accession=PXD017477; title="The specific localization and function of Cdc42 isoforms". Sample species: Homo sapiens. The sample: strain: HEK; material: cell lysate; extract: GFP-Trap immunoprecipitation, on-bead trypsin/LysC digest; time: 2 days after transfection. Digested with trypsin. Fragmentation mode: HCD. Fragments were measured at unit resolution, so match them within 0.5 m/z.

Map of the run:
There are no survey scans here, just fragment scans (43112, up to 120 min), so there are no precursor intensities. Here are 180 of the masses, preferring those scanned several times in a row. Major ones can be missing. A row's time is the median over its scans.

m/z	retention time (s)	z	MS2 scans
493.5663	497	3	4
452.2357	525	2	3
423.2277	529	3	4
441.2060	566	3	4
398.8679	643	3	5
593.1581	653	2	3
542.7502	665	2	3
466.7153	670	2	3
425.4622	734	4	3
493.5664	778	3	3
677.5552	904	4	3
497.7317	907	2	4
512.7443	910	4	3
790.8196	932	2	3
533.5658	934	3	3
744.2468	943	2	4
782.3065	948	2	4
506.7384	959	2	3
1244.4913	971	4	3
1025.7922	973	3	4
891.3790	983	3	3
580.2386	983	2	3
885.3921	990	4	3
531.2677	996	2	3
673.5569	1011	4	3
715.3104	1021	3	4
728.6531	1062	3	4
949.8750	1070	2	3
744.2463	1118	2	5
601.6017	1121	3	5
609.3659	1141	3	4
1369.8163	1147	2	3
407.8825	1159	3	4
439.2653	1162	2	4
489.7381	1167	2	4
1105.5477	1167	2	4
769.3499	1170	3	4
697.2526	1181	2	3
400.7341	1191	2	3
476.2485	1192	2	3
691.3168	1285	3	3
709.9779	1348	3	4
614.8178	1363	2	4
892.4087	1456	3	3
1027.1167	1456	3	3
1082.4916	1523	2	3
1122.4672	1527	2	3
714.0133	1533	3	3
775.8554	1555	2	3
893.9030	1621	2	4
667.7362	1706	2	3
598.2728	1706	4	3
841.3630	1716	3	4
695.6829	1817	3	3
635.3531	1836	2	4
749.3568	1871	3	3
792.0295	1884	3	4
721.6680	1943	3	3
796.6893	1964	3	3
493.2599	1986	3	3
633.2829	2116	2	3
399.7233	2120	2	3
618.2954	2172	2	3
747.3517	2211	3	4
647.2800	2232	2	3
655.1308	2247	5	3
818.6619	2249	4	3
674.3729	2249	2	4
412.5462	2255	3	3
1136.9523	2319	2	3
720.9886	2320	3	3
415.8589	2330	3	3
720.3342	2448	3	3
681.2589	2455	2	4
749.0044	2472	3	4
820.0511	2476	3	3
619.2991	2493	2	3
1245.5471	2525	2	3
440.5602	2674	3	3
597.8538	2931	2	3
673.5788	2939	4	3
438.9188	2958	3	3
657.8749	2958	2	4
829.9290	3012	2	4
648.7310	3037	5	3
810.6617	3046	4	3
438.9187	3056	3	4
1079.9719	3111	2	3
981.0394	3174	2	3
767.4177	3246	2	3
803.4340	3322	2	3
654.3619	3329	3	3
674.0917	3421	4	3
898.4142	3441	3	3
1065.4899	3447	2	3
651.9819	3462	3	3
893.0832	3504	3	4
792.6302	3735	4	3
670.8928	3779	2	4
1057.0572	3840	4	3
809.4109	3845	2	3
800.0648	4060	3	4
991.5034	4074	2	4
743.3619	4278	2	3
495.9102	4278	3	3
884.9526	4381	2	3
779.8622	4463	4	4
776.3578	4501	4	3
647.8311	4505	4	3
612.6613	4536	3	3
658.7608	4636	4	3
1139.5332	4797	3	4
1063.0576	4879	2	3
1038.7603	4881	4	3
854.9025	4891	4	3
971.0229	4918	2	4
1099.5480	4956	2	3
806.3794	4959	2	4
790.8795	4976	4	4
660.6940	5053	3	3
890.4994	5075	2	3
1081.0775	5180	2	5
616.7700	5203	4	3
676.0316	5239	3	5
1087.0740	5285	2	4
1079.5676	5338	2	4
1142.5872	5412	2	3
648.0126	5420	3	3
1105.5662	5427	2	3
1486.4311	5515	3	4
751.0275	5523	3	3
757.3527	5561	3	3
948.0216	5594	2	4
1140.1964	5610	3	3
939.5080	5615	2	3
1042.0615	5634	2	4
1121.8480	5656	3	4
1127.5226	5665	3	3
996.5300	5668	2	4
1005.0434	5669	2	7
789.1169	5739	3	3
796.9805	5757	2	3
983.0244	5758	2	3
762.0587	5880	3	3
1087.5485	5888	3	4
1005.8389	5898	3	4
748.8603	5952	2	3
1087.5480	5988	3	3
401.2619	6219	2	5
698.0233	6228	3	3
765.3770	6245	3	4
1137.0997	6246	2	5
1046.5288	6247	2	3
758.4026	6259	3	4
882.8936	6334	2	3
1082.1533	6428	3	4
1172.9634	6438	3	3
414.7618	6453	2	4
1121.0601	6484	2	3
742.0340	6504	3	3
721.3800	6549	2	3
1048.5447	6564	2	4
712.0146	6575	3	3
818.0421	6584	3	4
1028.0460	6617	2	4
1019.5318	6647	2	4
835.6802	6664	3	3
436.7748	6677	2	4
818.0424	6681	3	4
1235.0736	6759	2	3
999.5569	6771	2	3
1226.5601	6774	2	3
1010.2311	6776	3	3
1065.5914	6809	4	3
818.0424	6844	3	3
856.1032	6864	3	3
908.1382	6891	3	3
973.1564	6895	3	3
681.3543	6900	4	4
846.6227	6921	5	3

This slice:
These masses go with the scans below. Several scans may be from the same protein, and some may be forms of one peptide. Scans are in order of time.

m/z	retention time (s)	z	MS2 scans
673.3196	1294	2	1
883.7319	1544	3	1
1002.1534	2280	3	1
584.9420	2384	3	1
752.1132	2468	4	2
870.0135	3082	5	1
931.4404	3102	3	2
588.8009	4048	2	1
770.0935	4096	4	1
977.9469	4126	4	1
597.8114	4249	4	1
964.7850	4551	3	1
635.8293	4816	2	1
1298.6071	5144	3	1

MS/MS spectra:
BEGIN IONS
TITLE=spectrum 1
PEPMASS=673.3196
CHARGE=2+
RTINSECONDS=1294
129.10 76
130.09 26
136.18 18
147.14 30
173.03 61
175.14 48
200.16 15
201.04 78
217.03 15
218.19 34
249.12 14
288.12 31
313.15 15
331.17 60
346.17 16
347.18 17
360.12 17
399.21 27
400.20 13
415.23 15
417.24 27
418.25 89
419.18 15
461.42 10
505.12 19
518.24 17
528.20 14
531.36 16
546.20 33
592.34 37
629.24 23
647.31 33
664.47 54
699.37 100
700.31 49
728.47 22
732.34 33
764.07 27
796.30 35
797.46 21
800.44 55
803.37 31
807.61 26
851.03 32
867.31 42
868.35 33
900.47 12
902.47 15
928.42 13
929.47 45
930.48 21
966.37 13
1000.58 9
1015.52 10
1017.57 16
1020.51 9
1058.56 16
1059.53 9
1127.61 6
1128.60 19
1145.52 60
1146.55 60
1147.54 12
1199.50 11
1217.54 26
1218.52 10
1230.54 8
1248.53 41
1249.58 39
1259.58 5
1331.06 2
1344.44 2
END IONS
ID: PCSEETPAISPSK
Confidence: 0.90
From: a variant or close relative of Deoxyuridine 5'-triphosphate nucleotidohydrolase, mitochondrial (DUT, P33316)
Assigned peaks: 699.37 (y(7)), 418.25 (y(4)), 201.04 (b(2)), 129.10 (y(1)-H2O), 173.03 (a(2)), 1145.52 (y(11)), 331.17 (y(3)), 800.44 (y(8)), 664.47 (precursor-H2O++), 700.31 (y(7) M+1), 929.47 (y(9)), 1248.53 (y(12)), 1249.58 (y(12) M+1), 546.20 (b(5)), 647.31 (b(6)), 288.12 (b(3)), 147.14 (y(1)), 417.24 (b(4)), 399.21 (b(4)-H2O), 629.24 (b(6)-H2O), 930.48 (y(9) M+1), 1128.60 (y(11)-NH3), 518.24 (a(5)), 531.36 (y(5)), 1058.56 (y(10)), 313.15 (y(3)-H2O), 217.03 (y(2)-NH3), 419.18 (y(4) M+1), 528.20 (b(5)-H2O), 928.42 (b(9)), 1199.50 (b(12)), 1015.52 (b(10)), 1059.53 (y(10) M+1), 1230.54 (y(12)-H2O), 1127.61 (y(11)-H2O)

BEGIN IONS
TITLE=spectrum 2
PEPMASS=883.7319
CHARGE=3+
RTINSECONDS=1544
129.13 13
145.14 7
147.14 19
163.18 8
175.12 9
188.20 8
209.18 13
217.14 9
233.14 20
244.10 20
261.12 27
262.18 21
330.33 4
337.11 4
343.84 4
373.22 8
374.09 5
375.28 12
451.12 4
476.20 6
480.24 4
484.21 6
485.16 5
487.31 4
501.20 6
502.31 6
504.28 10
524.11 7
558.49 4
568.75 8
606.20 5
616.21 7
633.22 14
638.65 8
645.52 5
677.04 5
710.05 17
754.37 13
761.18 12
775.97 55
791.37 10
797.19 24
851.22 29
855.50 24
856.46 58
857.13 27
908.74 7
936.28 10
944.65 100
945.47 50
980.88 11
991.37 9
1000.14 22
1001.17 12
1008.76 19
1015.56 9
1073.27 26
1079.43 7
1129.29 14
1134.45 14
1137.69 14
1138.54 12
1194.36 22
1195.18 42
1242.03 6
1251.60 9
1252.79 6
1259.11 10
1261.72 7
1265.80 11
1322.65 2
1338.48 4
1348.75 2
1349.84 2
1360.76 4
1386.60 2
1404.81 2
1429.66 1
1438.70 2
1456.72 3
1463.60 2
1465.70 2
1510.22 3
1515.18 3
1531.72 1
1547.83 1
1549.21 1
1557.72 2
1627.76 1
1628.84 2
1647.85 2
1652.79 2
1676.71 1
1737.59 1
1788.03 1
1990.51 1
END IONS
ID: MENEEQPQDERKPEVTCTLEDK via the M+1 peak
Confidence: 0.90
From: Transcription elongation factor A protein-like 4 (TCEAL4, Q96EI5)
Assigned peaks: 944.65 (y(16)++), 261.12 (b(2)), 1073.27 (y(18)++ or b(18)++), 1194.36 (b(20)++ or y(20)++), 262.18 (y(2)), 244.10 (y(2)-H2O or b(2)-NH3), 233.14 (a(2)), 147.14 (y(1)), 1008.76 (y(17)++), 710.05 (y(12)++), 633.22 (b(5)), 1137.69 (y(19)++), 1129.29 (y(19)-NH3++ or b(19)++), 1134.45 (y(10)), 129.13 (y(1)-H2O), 761.18 (b(6)), 375.28 (b(3)), 791.37 (y(7)-H2O), 1259.11 (y(21)++), 504.28 (y(4)), 1251.60 (b(21)++), 373.22 (y(3)-H2O), 616.21 (b(5)-NH3), 476.20 (a(4)), 1386.60 (b(11)), 1547.83 (y(13))

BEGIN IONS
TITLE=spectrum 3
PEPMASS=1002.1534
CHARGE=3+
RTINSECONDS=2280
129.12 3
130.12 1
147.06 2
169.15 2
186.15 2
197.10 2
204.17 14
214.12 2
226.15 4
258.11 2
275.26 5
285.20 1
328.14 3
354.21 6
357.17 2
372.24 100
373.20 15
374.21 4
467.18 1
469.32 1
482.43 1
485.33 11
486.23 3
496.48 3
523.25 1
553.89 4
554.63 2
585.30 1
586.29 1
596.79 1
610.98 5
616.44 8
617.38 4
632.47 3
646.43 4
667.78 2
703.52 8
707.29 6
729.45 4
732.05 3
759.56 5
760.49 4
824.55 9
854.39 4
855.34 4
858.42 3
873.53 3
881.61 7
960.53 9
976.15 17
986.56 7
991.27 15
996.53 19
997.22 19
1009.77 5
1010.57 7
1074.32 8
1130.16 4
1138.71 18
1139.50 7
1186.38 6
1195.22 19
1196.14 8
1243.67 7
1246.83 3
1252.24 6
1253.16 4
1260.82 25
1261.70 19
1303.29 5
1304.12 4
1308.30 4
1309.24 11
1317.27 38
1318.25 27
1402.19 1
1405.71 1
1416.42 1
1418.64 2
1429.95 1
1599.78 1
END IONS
ID: GRGGPPGQFHDNANGGQNGTVQEIMIPAGK
Confidence: 0.99
From: Far upstream element-binding protein 2 (KHSRP, Q92945)
Assigned peaks: 372.24 (y(4)), 1317.27 (b(26)++), 1260.82 (b(25)++), 996.53 (precursor-H2O+++), 1195.22 (b(24)++), 1138.71 (b(23)++), 373.20 (y(4) M+1), 204.17 (y(2)), 485.33 (y(5)), 824.55 (b(17)++), 960.53 (b(20)++), 1074.32 (b(22)++), 703.52 (b(14)++), 616.44 (y(6)), 881.61 (b(18)++), 986.56 (y(9)), 1243.67 (y(12)), 707.29 (b(8)), 610.98 (b(12)++), 275.26 (y(3)), 729.45 (y(7)), 553.89 (b(11)++), 646.43 (b(13)++), 1308.30 (b(26)-H2O++), 854.39 (b(9)), 617.38 (y(6) M+1), 858.42 (y(8)), 129.12 (y(1)-H2O), 496.48 (b(10)++), 486.23 (y(5) M+1), 328.14 (b(4)), 732.05 (b(15)++), 258.11 (y(3)-NH3), 214.12 (b(2)), 1599.78 (y(16))

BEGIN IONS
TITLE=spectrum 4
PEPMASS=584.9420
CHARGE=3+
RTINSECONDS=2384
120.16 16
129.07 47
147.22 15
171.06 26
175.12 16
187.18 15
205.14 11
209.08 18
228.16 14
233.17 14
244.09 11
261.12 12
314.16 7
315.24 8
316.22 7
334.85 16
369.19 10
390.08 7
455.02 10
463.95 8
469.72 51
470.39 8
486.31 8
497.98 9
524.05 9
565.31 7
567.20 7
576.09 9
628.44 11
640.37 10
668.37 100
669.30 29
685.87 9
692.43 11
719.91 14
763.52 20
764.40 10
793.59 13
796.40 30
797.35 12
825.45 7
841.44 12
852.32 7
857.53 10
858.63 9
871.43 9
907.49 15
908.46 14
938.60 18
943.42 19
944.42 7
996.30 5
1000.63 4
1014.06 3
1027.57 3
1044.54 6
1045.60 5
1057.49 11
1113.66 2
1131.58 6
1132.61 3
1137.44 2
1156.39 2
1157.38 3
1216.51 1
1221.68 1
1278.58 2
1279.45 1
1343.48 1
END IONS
ID: AGVSGCFSTFQPTTGHR
Confidence: 0.90
From: THAP domain-containing protein 11 (THAP11, Q96EK4)
Assigned peaks: 668.37 (y(6)), 129.07 (b(2)), 796.40 (y(7)), 669.30 (y(6) M+1), 763.52 (y(14)++), 943.42 (y(8)), 334.85 (y(6)++), 175.12 (y(1)), 120.16 (imm(F)), 719.91 (y(13)++), 228.16 (b(3)), 841.44 (y(16)++), 797.35 (y(7) M+1), 369.19 (y(3)), 470.39 (y(4) or b(10)-H2O++), 315.24 (b(4)), 944.42 (y(8) M+1), 1044.54 (y(9)), 1131.58 (y(10)), 1132.61 (y(10) M+1), 1027.57 (y(9)-NH3), 1278.58 (y(11)), 1279.45 (y(11) M+1)

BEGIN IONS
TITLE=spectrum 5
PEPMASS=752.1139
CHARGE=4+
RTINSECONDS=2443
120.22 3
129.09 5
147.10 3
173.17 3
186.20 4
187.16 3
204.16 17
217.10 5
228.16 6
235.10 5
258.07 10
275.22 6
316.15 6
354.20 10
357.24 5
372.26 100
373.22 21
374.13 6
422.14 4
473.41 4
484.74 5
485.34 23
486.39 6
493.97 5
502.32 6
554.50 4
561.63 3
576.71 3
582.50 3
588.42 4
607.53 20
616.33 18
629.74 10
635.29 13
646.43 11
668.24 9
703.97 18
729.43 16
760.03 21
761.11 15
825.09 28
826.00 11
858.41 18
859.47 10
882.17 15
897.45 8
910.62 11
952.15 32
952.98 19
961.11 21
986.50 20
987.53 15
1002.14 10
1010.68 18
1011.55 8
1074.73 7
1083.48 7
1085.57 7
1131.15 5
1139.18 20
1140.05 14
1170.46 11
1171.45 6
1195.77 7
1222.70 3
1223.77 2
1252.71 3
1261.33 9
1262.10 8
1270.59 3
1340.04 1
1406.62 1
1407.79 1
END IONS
Relative to scan 3, this peptide measures about 0.99 Da heavier. Shared peaks include that scan's b(23)++, y(2), y(3), y(4), y(5), y(6), y(7) and y(9).
ID: GRGGPPGQFHDNAN[Deamidated]GGQNGTVQEIMIPAGK
Confidence: 0.85
Next best: GRGGPPGQFHDN[Deamidated]ANGGQNGTVQEIMIPAGK (confidence 0.05)
The peaks do not settle the modification site.
From: Far upstream element-binding protein 2 (KHSRP, Q92945)
Assigned peaks (top candidate): 372.26 (y(4)), 952.15 (b(20)-H2O++), 825.09 (b(17)++), 485.34 (y(5)), 961.11 (b(20)++), 373.22 (y(4) M+1), 986.50 (y(9)), 607.53 (b(19)+++), 1139.18 (b(23)++), 1010.68 (b(21)++), 703.97 (b(14)++), 858.41 (y(8) or y(17)++), 616.33 (y(6)), 204.16 (y(2)), 729.43 (y(7)), 987.53 (y(9) M+1), 882.17 (b(18)++), 910.62 (b(19)++), 646.43 (b(13)++), 258.07 (y(3)-NH3), 354.20 (y(4)-H2O or b(8)++), 1261.33 (b(25)++), 1074.73 (b(22)++), 1085.57 (y(10)), 1195.77 (b(24)++), 486.39 (y(5) M+1), 275.22 (y(3)), 493.97 (y(9)++), 129.09 (y(1)-H2O), 147.10 (y(1)), 120.22 (imm(F)), 1407.79 (b(14) M+1), 1406.62 (b(14))

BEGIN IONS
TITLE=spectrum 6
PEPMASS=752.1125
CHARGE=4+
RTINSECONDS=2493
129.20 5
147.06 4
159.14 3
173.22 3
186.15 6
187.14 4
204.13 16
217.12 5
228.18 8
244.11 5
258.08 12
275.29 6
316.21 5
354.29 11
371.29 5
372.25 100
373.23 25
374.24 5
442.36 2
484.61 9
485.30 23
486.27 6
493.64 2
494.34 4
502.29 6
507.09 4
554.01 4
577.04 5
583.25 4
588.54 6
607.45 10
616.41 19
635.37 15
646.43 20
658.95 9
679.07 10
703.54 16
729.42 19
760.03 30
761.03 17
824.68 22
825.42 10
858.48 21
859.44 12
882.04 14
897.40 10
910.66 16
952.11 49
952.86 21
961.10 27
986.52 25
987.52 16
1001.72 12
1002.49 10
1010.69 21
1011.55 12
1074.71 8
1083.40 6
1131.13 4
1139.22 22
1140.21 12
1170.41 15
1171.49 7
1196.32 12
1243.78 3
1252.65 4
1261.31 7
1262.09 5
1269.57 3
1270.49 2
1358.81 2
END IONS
ID: GRGGPPGQFHDNAN[Deamidated]GGQNGTVQEIMIPAGK
Confidence: 0.50
Next best: GRGGPPGQFHDNANGGQN[Deamidated]GTVQEIMIPAGK (confidence 0.30)
The peaks do not settle the modification site.
From: Far upstream element-binding protein 2 (KHSRP, Q92945), if the peptide is right
Assigned peaks (top candidate): 372.25 (y(4)), 952.11 (b(20)-H2O++), 760.03 (b(23)+++), 961.10 (b(20)++), 373.23 (y(4) M+1), 986.52 (y(9)), 485.30 (y(5)), 1139.22 (b(23)++), 824.68 (b(17)++), 858.48 (y(8)), 1010.69 (b(21)++), 646.43 (b(13)++), 616.41 (y(6)), 729.42 (y(7)), 910.66 (b(19)++), 987.52 (y(9) M+1), 204.13 (y(2)), 882.04 (b(18)++), 258.08 (y(3)-NH3), 859.44 (y(8) M+1), 354.29 (b(8)++ or y(4)-H2O), 607.45 (b(19)+++), 1074.71 (b(22)++), 1261.31 (b(25)++), 275.29 (y(3)), 486.27 (y(5) M+1), 147.06 (y(1)), 1243.78 (y(12))

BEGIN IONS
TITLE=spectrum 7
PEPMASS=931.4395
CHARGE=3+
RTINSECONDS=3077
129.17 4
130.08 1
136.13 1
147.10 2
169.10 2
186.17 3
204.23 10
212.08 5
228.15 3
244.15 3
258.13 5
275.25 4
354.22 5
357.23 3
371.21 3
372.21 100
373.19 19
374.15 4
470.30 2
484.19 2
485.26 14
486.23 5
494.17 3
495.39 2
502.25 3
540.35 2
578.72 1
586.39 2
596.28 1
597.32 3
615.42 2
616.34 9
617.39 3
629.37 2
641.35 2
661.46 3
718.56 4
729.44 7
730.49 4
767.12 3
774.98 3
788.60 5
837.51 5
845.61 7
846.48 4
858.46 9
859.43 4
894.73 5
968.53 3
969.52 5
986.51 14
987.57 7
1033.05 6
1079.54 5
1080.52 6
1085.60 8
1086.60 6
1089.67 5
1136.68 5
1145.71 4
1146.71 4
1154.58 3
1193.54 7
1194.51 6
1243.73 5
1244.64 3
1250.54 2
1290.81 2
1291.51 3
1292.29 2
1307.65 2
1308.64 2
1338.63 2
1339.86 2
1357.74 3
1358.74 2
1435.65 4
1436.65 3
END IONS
ID: GGPPGQFHDN[Deamidated]ANGGQNGTVQEIMIPAGK
Confidence: 0.45
Next best: GGPPGQFHDNAN[Deamidated]GGQNGTVQEIMIPAGK (confidence 0.35); GGPPGQ[Deamidated]FHDNANGGQNGTVQEIMIPAGK (confidence 0.10)
The peaks do not settle the modification site.
From: Far upstream element-binding protein 2 (KHSRP, Q92945)
Assigned peaks (top candidate): 372.21 (y(4)), 373.19 (y(4) M+1), 485.26 (y(5)), 986.51 (y(9)), 204.23 (y(2)), 616.34 (y(6)), 858.46 (y(8)), 1085.60 (y(10)), 1193.54 (b(12)), 729.44 (y(7)), 987.57 (y(9) M+1), 1086.60 (y(10) M+1), 1194.51 (b(12) M+1), 1079.54 (b(11)), 486.23 (y(5) M+1), 969.52 (y(9)-NH3), 354.22 (y(4)-H2O), 1243.73 (y(12)), 258.13 (y(3)-NH3), 212.08 (b(3)), 1435.65 (b(15)), 859.43 (y(8) M+1), 275.25 (y(3)), 730.49 (y(7) M+1), 597.32 (b(12)++), 1154.58 (b(23)++), 1357.74 (y(13)), 968.53 (y(9)-H2O), 186.17 (y(2)-H2O), 617.39 (y(6) M+1), 1436.65 (b(15) M+1), 1244.64 (y(12) M+1), 494.17 (b(6)), 540.35 (b(11)++), 641.35 (b(7)), 1308.64 (b(14) M+1), 1307.65 (b(14)), 147.10 (y(1)), 1250.54 (b(13)), 1358.74 (y(13) M+1)

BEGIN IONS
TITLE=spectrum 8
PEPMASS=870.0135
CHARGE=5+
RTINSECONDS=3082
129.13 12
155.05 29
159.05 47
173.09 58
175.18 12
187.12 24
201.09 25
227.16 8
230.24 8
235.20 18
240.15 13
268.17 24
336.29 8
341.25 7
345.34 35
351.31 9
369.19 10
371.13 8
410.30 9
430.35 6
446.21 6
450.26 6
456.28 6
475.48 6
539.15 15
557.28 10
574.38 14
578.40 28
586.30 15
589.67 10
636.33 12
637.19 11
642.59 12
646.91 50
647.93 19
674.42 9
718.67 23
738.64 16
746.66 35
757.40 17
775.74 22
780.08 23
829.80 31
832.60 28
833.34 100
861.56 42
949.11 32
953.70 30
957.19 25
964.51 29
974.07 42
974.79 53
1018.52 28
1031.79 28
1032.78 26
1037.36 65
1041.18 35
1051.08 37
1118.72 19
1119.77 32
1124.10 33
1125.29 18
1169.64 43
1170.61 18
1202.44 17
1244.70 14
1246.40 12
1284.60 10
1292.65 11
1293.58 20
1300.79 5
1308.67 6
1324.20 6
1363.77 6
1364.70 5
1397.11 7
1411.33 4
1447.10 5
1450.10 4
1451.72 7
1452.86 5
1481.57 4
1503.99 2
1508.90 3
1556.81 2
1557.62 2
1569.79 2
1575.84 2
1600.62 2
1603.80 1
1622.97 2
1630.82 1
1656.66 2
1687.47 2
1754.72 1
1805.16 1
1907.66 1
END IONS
ID: SVPGITSTPHPMDHPSAFYSPPHNGLLTDHHESLDNDVAR
Confidence: 0.90
From: PALM2-AKAP2 fusion protein (PALM2AKAP2, Q9Y2D5)
Assigned peaks: 173.09 (y(3)++), 646.91 (y(11)++), 159.05 (a(2)), 1169.64 (y(31)+++), 345.34 (y(3)), 746.66 (y(20)+++), 1124.10 (y(30)+++), 829.80 (y(22)+++), 953.70 (y(17)++), 1018.52 (y(9)), 578.40 (y(10)++), 187.12 (b(2)), 775.74 (y(21)+++), 574.38 (y(5)), 175.18 (y(1)), 642.59 (b(7)), 1292.65 (y(11)), 557.28 (y(5)-NH3), 341.25 (b(4)), 1397.11 (y(25)++), 1308.67 (y(23)-H2O++), 1508.90 (y(13))

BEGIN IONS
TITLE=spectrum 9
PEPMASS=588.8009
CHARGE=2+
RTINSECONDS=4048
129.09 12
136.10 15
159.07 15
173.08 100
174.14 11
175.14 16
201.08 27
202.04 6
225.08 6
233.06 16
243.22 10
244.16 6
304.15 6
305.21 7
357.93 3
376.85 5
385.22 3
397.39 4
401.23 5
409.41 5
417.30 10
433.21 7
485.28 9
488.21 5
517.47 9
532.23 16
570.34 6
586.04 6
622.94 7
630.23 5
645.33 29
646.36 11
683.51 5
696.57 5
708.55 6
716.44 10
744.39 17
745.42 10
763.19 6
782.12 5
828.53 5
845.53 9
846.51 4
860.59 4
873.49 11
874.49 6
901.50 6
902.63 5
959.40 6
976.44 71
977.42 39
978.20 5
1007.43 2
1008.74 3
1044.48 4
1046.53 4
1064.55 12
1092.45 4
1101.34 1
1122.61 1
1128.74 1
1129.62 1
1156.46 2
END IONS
ID: SICEVLDLER
Confidence: 0.90
From: Protein DEK (DEK, P35659)
Assigned peaks: 173.08 (a(2)), 976.44 (y(8)), 977.42 (y(8) M+1), 645.33 (y(5) or b(6)), 201.08 (b(2)), 744.39 (y(6)), 175.14 (y(1)), 532.23 (y(4) or b(5)), 873.49 (y(7)), 417.30 (y(3)), 745.42 (y(6) M+1), 433.21 (b(4)), 874.49 (y(7) M+1), 959.40 (y(8)-NH3)

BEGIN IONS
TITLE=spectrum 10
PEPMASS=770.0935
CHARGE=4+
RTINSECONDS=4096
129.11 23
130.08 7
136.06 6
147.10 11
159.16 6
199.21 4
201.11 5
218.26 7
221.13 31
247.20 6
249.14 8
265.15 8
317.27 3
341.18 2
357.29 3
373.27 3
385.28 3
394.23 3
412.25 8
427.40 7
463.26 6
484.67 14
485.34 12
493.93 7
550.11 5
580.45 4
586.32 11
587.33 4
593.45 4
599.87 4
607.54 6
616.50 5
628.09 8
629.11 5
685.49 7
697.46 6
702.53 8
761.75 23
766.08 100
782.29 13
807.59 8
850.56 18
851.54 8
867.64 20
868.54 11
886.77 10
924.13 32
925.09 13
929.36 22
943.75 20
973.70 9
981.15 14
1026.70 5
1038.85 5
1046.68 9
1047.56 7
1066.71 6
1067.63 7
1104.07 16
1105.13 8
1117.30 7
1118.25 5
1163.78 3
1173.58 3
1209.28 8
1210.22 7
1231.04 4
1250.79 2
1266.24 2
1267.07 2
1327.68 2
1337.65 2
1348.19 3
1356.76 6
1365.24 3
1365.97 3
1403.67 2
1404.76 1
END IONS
ID: EYKEAIHDMNFSNEDMIREFDNMAK
Confidence: 0.99
From: Transcription elongation factor A protein-like 4 (TCEAL4, Q96EI5)
Assigned peaks: 924.13 (y(15)++), 129.11 (y(1)-H2O), 929.36 (y(23)+++), 850.56 (y(14)++), 1104.07 (y(18)++), 981.15 (y(16)++), 782.29 (y(19)+++), 147.10 (y(1)), 886.77 (y(22)+++), 1046.68 (y(17)++), 265.15 (a(2)), 685.49 (y(11)++), 493.93 (b(8)++), 218.26 (y(2)), 463.26 (y(4)), 136.06 (imm(Y)), 201.11 (y(2)-NH3), 550.11 (b(4)), 1365.24 (b(22)++), 1250.79 (b(20)++)

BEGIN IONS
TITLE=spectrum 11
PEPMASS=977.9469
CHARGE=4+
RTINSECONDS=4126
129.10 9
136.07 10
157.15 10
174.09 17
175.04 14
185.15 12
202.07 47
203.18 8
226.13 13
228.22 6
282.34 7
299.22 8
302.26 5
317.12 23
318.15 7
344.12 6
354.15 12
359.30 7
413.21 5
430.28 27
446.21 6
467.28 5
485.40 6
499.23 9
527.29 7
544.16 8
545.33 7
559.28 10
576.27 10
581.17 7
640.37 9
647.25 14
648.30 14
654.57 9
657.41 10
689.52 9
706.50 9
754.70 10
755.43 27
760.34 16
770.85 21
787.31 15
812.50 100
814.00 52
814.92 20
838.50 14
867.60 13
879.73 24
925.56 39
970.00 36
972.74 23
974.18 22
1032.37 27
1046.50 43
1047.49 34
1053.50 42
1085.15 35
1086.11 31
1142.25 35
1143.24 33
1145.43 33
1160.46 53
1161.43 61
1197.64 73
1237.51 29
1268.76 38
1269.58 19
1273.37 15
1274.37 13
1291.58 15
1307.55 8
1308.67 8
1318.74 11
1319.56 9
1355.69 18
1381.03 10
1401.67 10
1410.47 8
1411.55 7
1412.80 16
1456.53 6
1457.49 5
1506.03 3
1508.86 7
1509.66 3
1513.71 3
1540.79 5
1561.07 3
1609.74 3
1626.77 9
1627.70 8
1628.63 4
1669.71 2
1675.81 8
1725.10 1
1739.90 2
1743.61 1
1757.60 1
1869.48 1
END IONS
ID: NSDLNLLEWTHHSMKPHEIPQQLNGSDCGM[+15.9949]FT[-18.0106]CK
Confidence: 0.30
From: Sentrin-specific protease 2 (SENP2, Q9HC62), if the peptide is right
Assigned peaks: 1160.46 (y(11)), 814.00 (y(15)++), 202.07 (b(2)), 1046.50 (y(10)), 1085.15 (y(28)+++), 1142.25 (b(19)++), 1047.49 (y(10) M+1), 430.28 (b(4)), 879.73 (b(22)+++), 317.12 (b(3)), 174.09 (a(2)), 1412.80 (y(25)++), 787.31 (y(7)), 1273.37 (y(12)), 1274.37 (y(12) M+1), 185.15 (b(2)-NH3), 1318.74 (b(22)++), 1401.67 (y(13)), 657.41 (b(6)), 640.37 (b(6)-NH3), 129.10 (y(1)-H2O), 1626.77 (y(15) or y(28)++), 544.16 (b(5)), 299.22 (b(3)-H2O), 527.29 (b(5)-NH3), 413.21 (b(4)-NH3), 1506.03 (y(26)++), 1609.74 (y(15)-NH3), 1739.90 (y(16))

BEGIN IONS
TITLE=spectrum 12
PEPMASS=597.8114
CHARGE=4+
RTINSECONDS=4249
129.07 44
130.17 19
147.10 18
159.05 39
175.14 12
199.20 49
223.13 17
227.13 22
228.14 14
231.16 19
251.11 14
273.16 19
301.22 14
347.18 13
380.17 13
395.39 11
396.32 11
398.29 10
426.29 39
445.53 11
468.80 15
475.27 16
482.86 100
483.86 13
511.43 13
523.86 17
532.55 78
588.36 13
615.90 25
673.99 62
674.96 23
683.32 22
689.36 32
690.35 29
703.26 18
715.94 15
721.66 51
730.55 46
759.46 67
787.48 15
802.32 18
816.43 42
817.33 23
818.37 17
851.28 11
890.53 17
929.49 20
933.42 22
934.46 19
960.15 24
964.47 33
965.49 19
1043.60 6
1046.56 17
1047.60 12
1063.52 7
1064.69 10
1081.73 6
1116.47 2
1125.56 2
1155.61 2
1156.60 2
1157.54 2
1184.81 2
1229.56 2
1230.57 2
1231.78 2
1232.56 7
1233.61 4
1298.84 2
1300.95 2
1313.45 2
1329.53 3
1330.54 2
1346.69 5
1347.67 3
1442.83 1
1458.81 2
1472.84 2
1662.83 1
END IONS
ID: ILDKCNEIINWLDKNQTAEK
Confidence: 0.90
From: Heat shock cognate 71 kDa protein (HSPA8, P11142)
Assigned peaks: 759.46 (y(19)+++), 673.99 (y(11)++), 721.66 (y(18)+++), 199.20 (a(2)), 730.55 (y(12)++), 129.07 (y(1)-H2O), 816.43 (b(7)), 159.05 (imm(W)), 690.35 (y(6)), 960.15 (y(16)++), 817.33 (b(7) M+1), 683.32 (y(17)+++), 933.42 (y(8)), 227.13 (b(2)), 929.49 (b(8)), 147.10 (y(1)), 1046.56 (y(9)), 523.86 (y(9)++), 347.18 (y(3)), 1047.60 (y(9) M+1), 851.28 (y(14)++), 1232.56 (y(10)), 1081.73 (y(18)++), 1346.69 (y(11)), 1233.61 (y(10) M+1), 1347.67 (y(11) M+1), 1156.60 (b(10))

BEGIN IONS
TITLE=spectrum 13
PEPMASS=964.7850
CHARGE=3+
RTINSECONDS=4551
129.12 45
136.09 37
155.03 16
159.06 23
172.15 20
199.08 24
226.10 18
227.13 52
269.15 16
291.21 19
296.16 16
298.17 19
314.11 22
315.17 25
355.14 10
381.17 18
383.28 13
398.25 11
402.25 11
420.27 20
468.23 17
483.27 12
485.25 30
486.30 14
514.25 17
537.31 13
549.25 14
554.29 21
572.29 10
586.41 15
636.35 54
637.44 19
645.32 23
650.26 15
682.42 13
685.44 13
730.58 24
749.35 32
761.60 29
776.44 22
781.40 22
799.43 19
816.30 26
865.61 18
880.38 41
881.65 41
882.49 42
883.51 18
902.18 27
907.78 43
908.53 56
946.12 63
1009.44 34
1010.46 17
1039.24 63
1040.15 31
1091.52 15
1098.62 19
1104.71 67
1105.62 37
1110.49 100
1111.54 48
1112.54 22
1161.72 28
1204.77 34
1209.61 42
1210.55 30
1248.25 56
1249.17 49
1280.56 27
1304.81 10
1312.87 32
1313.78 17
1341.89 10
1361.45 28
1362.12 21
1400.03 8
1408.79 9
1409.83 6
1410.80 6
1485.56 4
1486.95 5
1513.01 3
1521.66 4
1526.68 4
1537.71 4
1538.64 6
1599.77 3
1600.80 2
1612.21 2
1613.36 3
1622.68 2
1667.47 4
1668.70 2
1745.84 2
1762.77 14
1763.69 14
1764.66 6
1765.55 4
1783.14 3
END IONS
ID: GNPESSLMWKPQEQAVTEMISEESGK
Confidence: 0.99
From: Sentrin-specific protease 2 (SENP2, Q9HC62)
Assigned peaks: 1110.49 (y(10)), 1104.71 (y(19)++), 946.12 (y(17)++), 1039.24 (y(18)++), 1248.25 (y(22)++), 636.35 (y(6)), 1111.54 (y(10) M+1), 129.12 (y(1)-H2O), 907.78 (y(24)+++), 1209.61 (y(11)), 881.65 (y(16)++), 880.38 (y(8)), 1009.44 (y(9)), 1204.77 (y(21)++), 1312.87 (y(23)++), 749.35 (y(7)), 1210.55 (y(11) M+1), 485.25 (b(5)), 1361.45 (y(24)++), 1280.56 (y(12)), 816.30 (b(8)), 159.06 (imm(W)), 554.29 (b(6)-H2O), 172.15 (b(2)), 420.27 (y(4)), 291.21 (y(3)), 637.44 (y(6) M+1), 381.17 (b(4)-NH3), 468.23 (b(5)-NH3), 1010.46 (y(9) M+1), 155.03 (b(2)-NH3), 269.15 (b(3)), 1763.69 (y(16) M+1), 1762.77 (y(16)), 549.25 (y(5)), 685.44 (b(7)), 398.25 (b(4)), 402.25 (y(4)-H2O), 572.29 (b(6)), 1408.79 (y(13)), 1409.83 (y(13) M+1), 1537.71 (y(14)), 1745.84 (y(16)-NH3)

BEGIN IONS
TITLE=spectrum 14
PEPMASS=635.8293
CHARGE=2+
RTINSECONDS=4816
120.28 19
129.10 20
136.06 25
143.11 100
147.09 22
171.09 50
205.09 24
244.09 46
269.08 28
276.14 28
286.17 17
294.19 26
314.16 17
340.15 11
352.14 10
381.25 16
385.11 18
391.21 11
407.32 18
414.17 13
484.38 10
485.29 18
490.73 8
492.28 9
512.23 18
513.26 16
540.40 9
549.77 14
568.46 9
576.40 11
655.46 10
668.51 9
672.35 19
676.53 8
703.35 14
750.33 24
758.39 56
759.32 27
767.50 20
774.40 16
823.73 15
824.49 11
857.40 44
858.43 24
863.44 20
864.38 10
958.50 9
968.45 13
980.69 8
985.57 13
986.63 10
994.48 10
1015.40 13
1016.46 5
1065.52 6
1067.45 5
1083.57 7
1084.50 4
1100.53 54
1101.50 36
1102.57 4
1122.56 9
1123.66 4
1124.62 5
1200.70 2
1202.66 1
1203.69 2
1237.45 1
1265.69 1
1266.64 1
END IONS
ID: AVDQVCTFLFK
Confidence: 0.90
From: E3 ubiquitin-protein ligase RNF113A (RNF113A, O15541)
Assigned peaks: 143.11 (a(2)), 758.39 (y(6)), 1100.53 (y(9)), 171.09 (b(2)), 857.40 (y(7)), 1101.50 (y(9) M+1), 276.14 (y(2)-H2O), 759.32 (y(6) M+1), 294.19 (y(2)), 858.43 (y(7) M+1), 147.09 (y(1)), 129.10 (y(1)-H2O), 485.29 (a(5)), 407.32 (y(3)), 286.17 (b(3)), 414.17 (b(4)), 968.45 (y(8)-NH3), 985.57 (y(8)), 655.46 (y(5)), 1083.57 (y(9)-NH3), 1124.62 (b(10)), 1084.50 (y(9)-NH3 M+1)

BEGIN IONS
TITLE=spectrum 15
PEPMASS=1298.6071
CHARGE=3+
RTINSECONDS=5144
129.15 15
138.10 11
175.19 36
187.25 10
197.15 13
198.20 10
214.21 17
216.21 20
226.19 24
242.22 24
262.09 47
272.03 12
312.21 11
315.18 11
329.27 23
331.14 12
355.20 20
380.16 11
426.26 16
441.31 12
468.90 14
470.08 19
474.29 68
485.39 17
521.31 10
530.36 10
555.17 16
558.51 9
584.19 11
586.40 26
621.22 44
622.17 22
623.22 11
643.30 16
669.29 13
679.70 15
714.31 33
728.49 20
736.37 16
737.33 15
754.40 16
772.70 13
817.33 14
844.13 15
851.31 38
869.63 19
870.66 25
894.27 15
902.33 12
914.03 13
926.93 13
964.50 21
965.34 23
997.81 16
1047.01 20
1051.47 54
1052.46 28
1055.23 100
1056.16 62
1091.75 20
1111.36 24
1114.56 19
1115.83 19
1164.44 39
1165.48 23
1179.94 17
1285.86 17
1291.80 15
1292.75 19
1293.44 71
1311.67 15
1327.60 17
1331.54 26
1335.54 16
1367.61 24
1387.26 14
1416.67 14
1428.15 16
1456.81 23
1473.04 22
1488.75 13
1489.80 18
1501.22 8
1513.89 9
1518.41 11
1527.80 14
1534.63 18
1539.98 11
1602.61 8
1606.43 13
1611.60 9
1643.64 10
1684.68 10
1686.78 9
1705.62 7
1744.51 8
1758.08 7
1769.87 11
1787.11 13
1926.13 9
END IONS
ID: QLSSVQEDRANGVASSGVPQEAENEFLSLDDFPDSR
Confidence: 0.99
From: Condensin-2 complex subunit H2 (NCAPH2, Q6IBW4)
Assigned peaks: 1055.23 (y(18)++), 474.29 (y(4)), 1051.47 (y(9)), 262.09 (y(2)), 621.22 (y(5)), 1164.44 (y(10)), 851.31 (y(7)), 175.19 (y(1)), 1052.46 (y(9) M+1), 242.22 (b(2)), 1367.61 (b(13)-NH3), 1165.48 (y(10) M+1), 1456.81 (b(28)-H2O++), 329.27 (b(3)), 622.17 (y(5) M+1), 964.50 (y(8)), 728.49 (b(14)++), 1114.56 (b(10)), 214.21 (a(2)), 754.40 (b(7)-H2O), 736.37 (y(6)), 426.26 (y(7)++), 643.30 (b(6)), 844.13 (b(17)++), 1311.67 (y(11)), 312.21 (b(3)-NH3), 1686.78 (b(17)), 1758.08 (a(18))

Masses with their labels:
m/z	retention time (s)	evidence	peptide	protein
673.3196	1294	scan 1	PCSEETPAISPSK	a variant or close relative of DUT
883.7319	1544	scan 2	MENEEQPQDERKPEVTCTLEDK via the M+1 peak	TCEAL4
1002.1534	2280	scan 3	GRGGPPGQFHDNANGGQNGTVQEIMIPAGK	KHSRP
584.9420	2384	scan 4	AGVSGCFSTFQPTTGHR	THAP11
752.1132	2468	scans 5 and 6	GRGGPPGQFHDNAN[Deamidated]GGQNGTVQEIMIPAGK (site uncertain)	KHSRP
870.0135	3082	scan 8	SVPGITSTPHPMDHPSAFYSPPHNGLLTDHHESLDNDVAR	PALM2AKAP2
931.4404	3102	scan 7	GGPPGQFHDN[Deamidated]ANGGQNGTVQEIMIPAGK (site uncertain)	KHSRP
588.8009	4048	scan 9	SICEVLDLER	DEK
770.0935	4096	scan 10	EYKEAIHDMNFSNEDMIREFDNMAK	TCEAL4
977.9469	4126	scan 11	NSDLNLLEWTHHSMKPHEIPQQLNGSDCGM[+15.9949]FT[-18.0106]CK (only a guess)	SENP2, if the peptide is right
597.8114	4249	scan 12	ILDKCNEIINWLDKNQTAEK	HSPA8
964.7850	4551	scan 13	GNPESSLMWKPQEQAVTEMISEESGK	SENP2
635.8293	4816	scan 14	AVDQVCTFLFK	RNF113A
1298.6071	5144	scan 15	QLSSVQEDRANGVASSGVPQEAENEFLSLDDFPDSR	NCAPH2

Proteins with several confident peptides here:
- Scans 2 and 10: 2 peptides of Transcription elongation factor A protein-like 4 (TCEAL4, Q96EI5). These scans cover residues 18-39 and 140-164 of its 215 residues.
- Scans 3, 5 and 7: 2 peptides of Far upstream element-binding protein 2 (KHSRP, Q92945). These scans cover residues 215-244 of its 711 residues. Scan 6 may belong here too.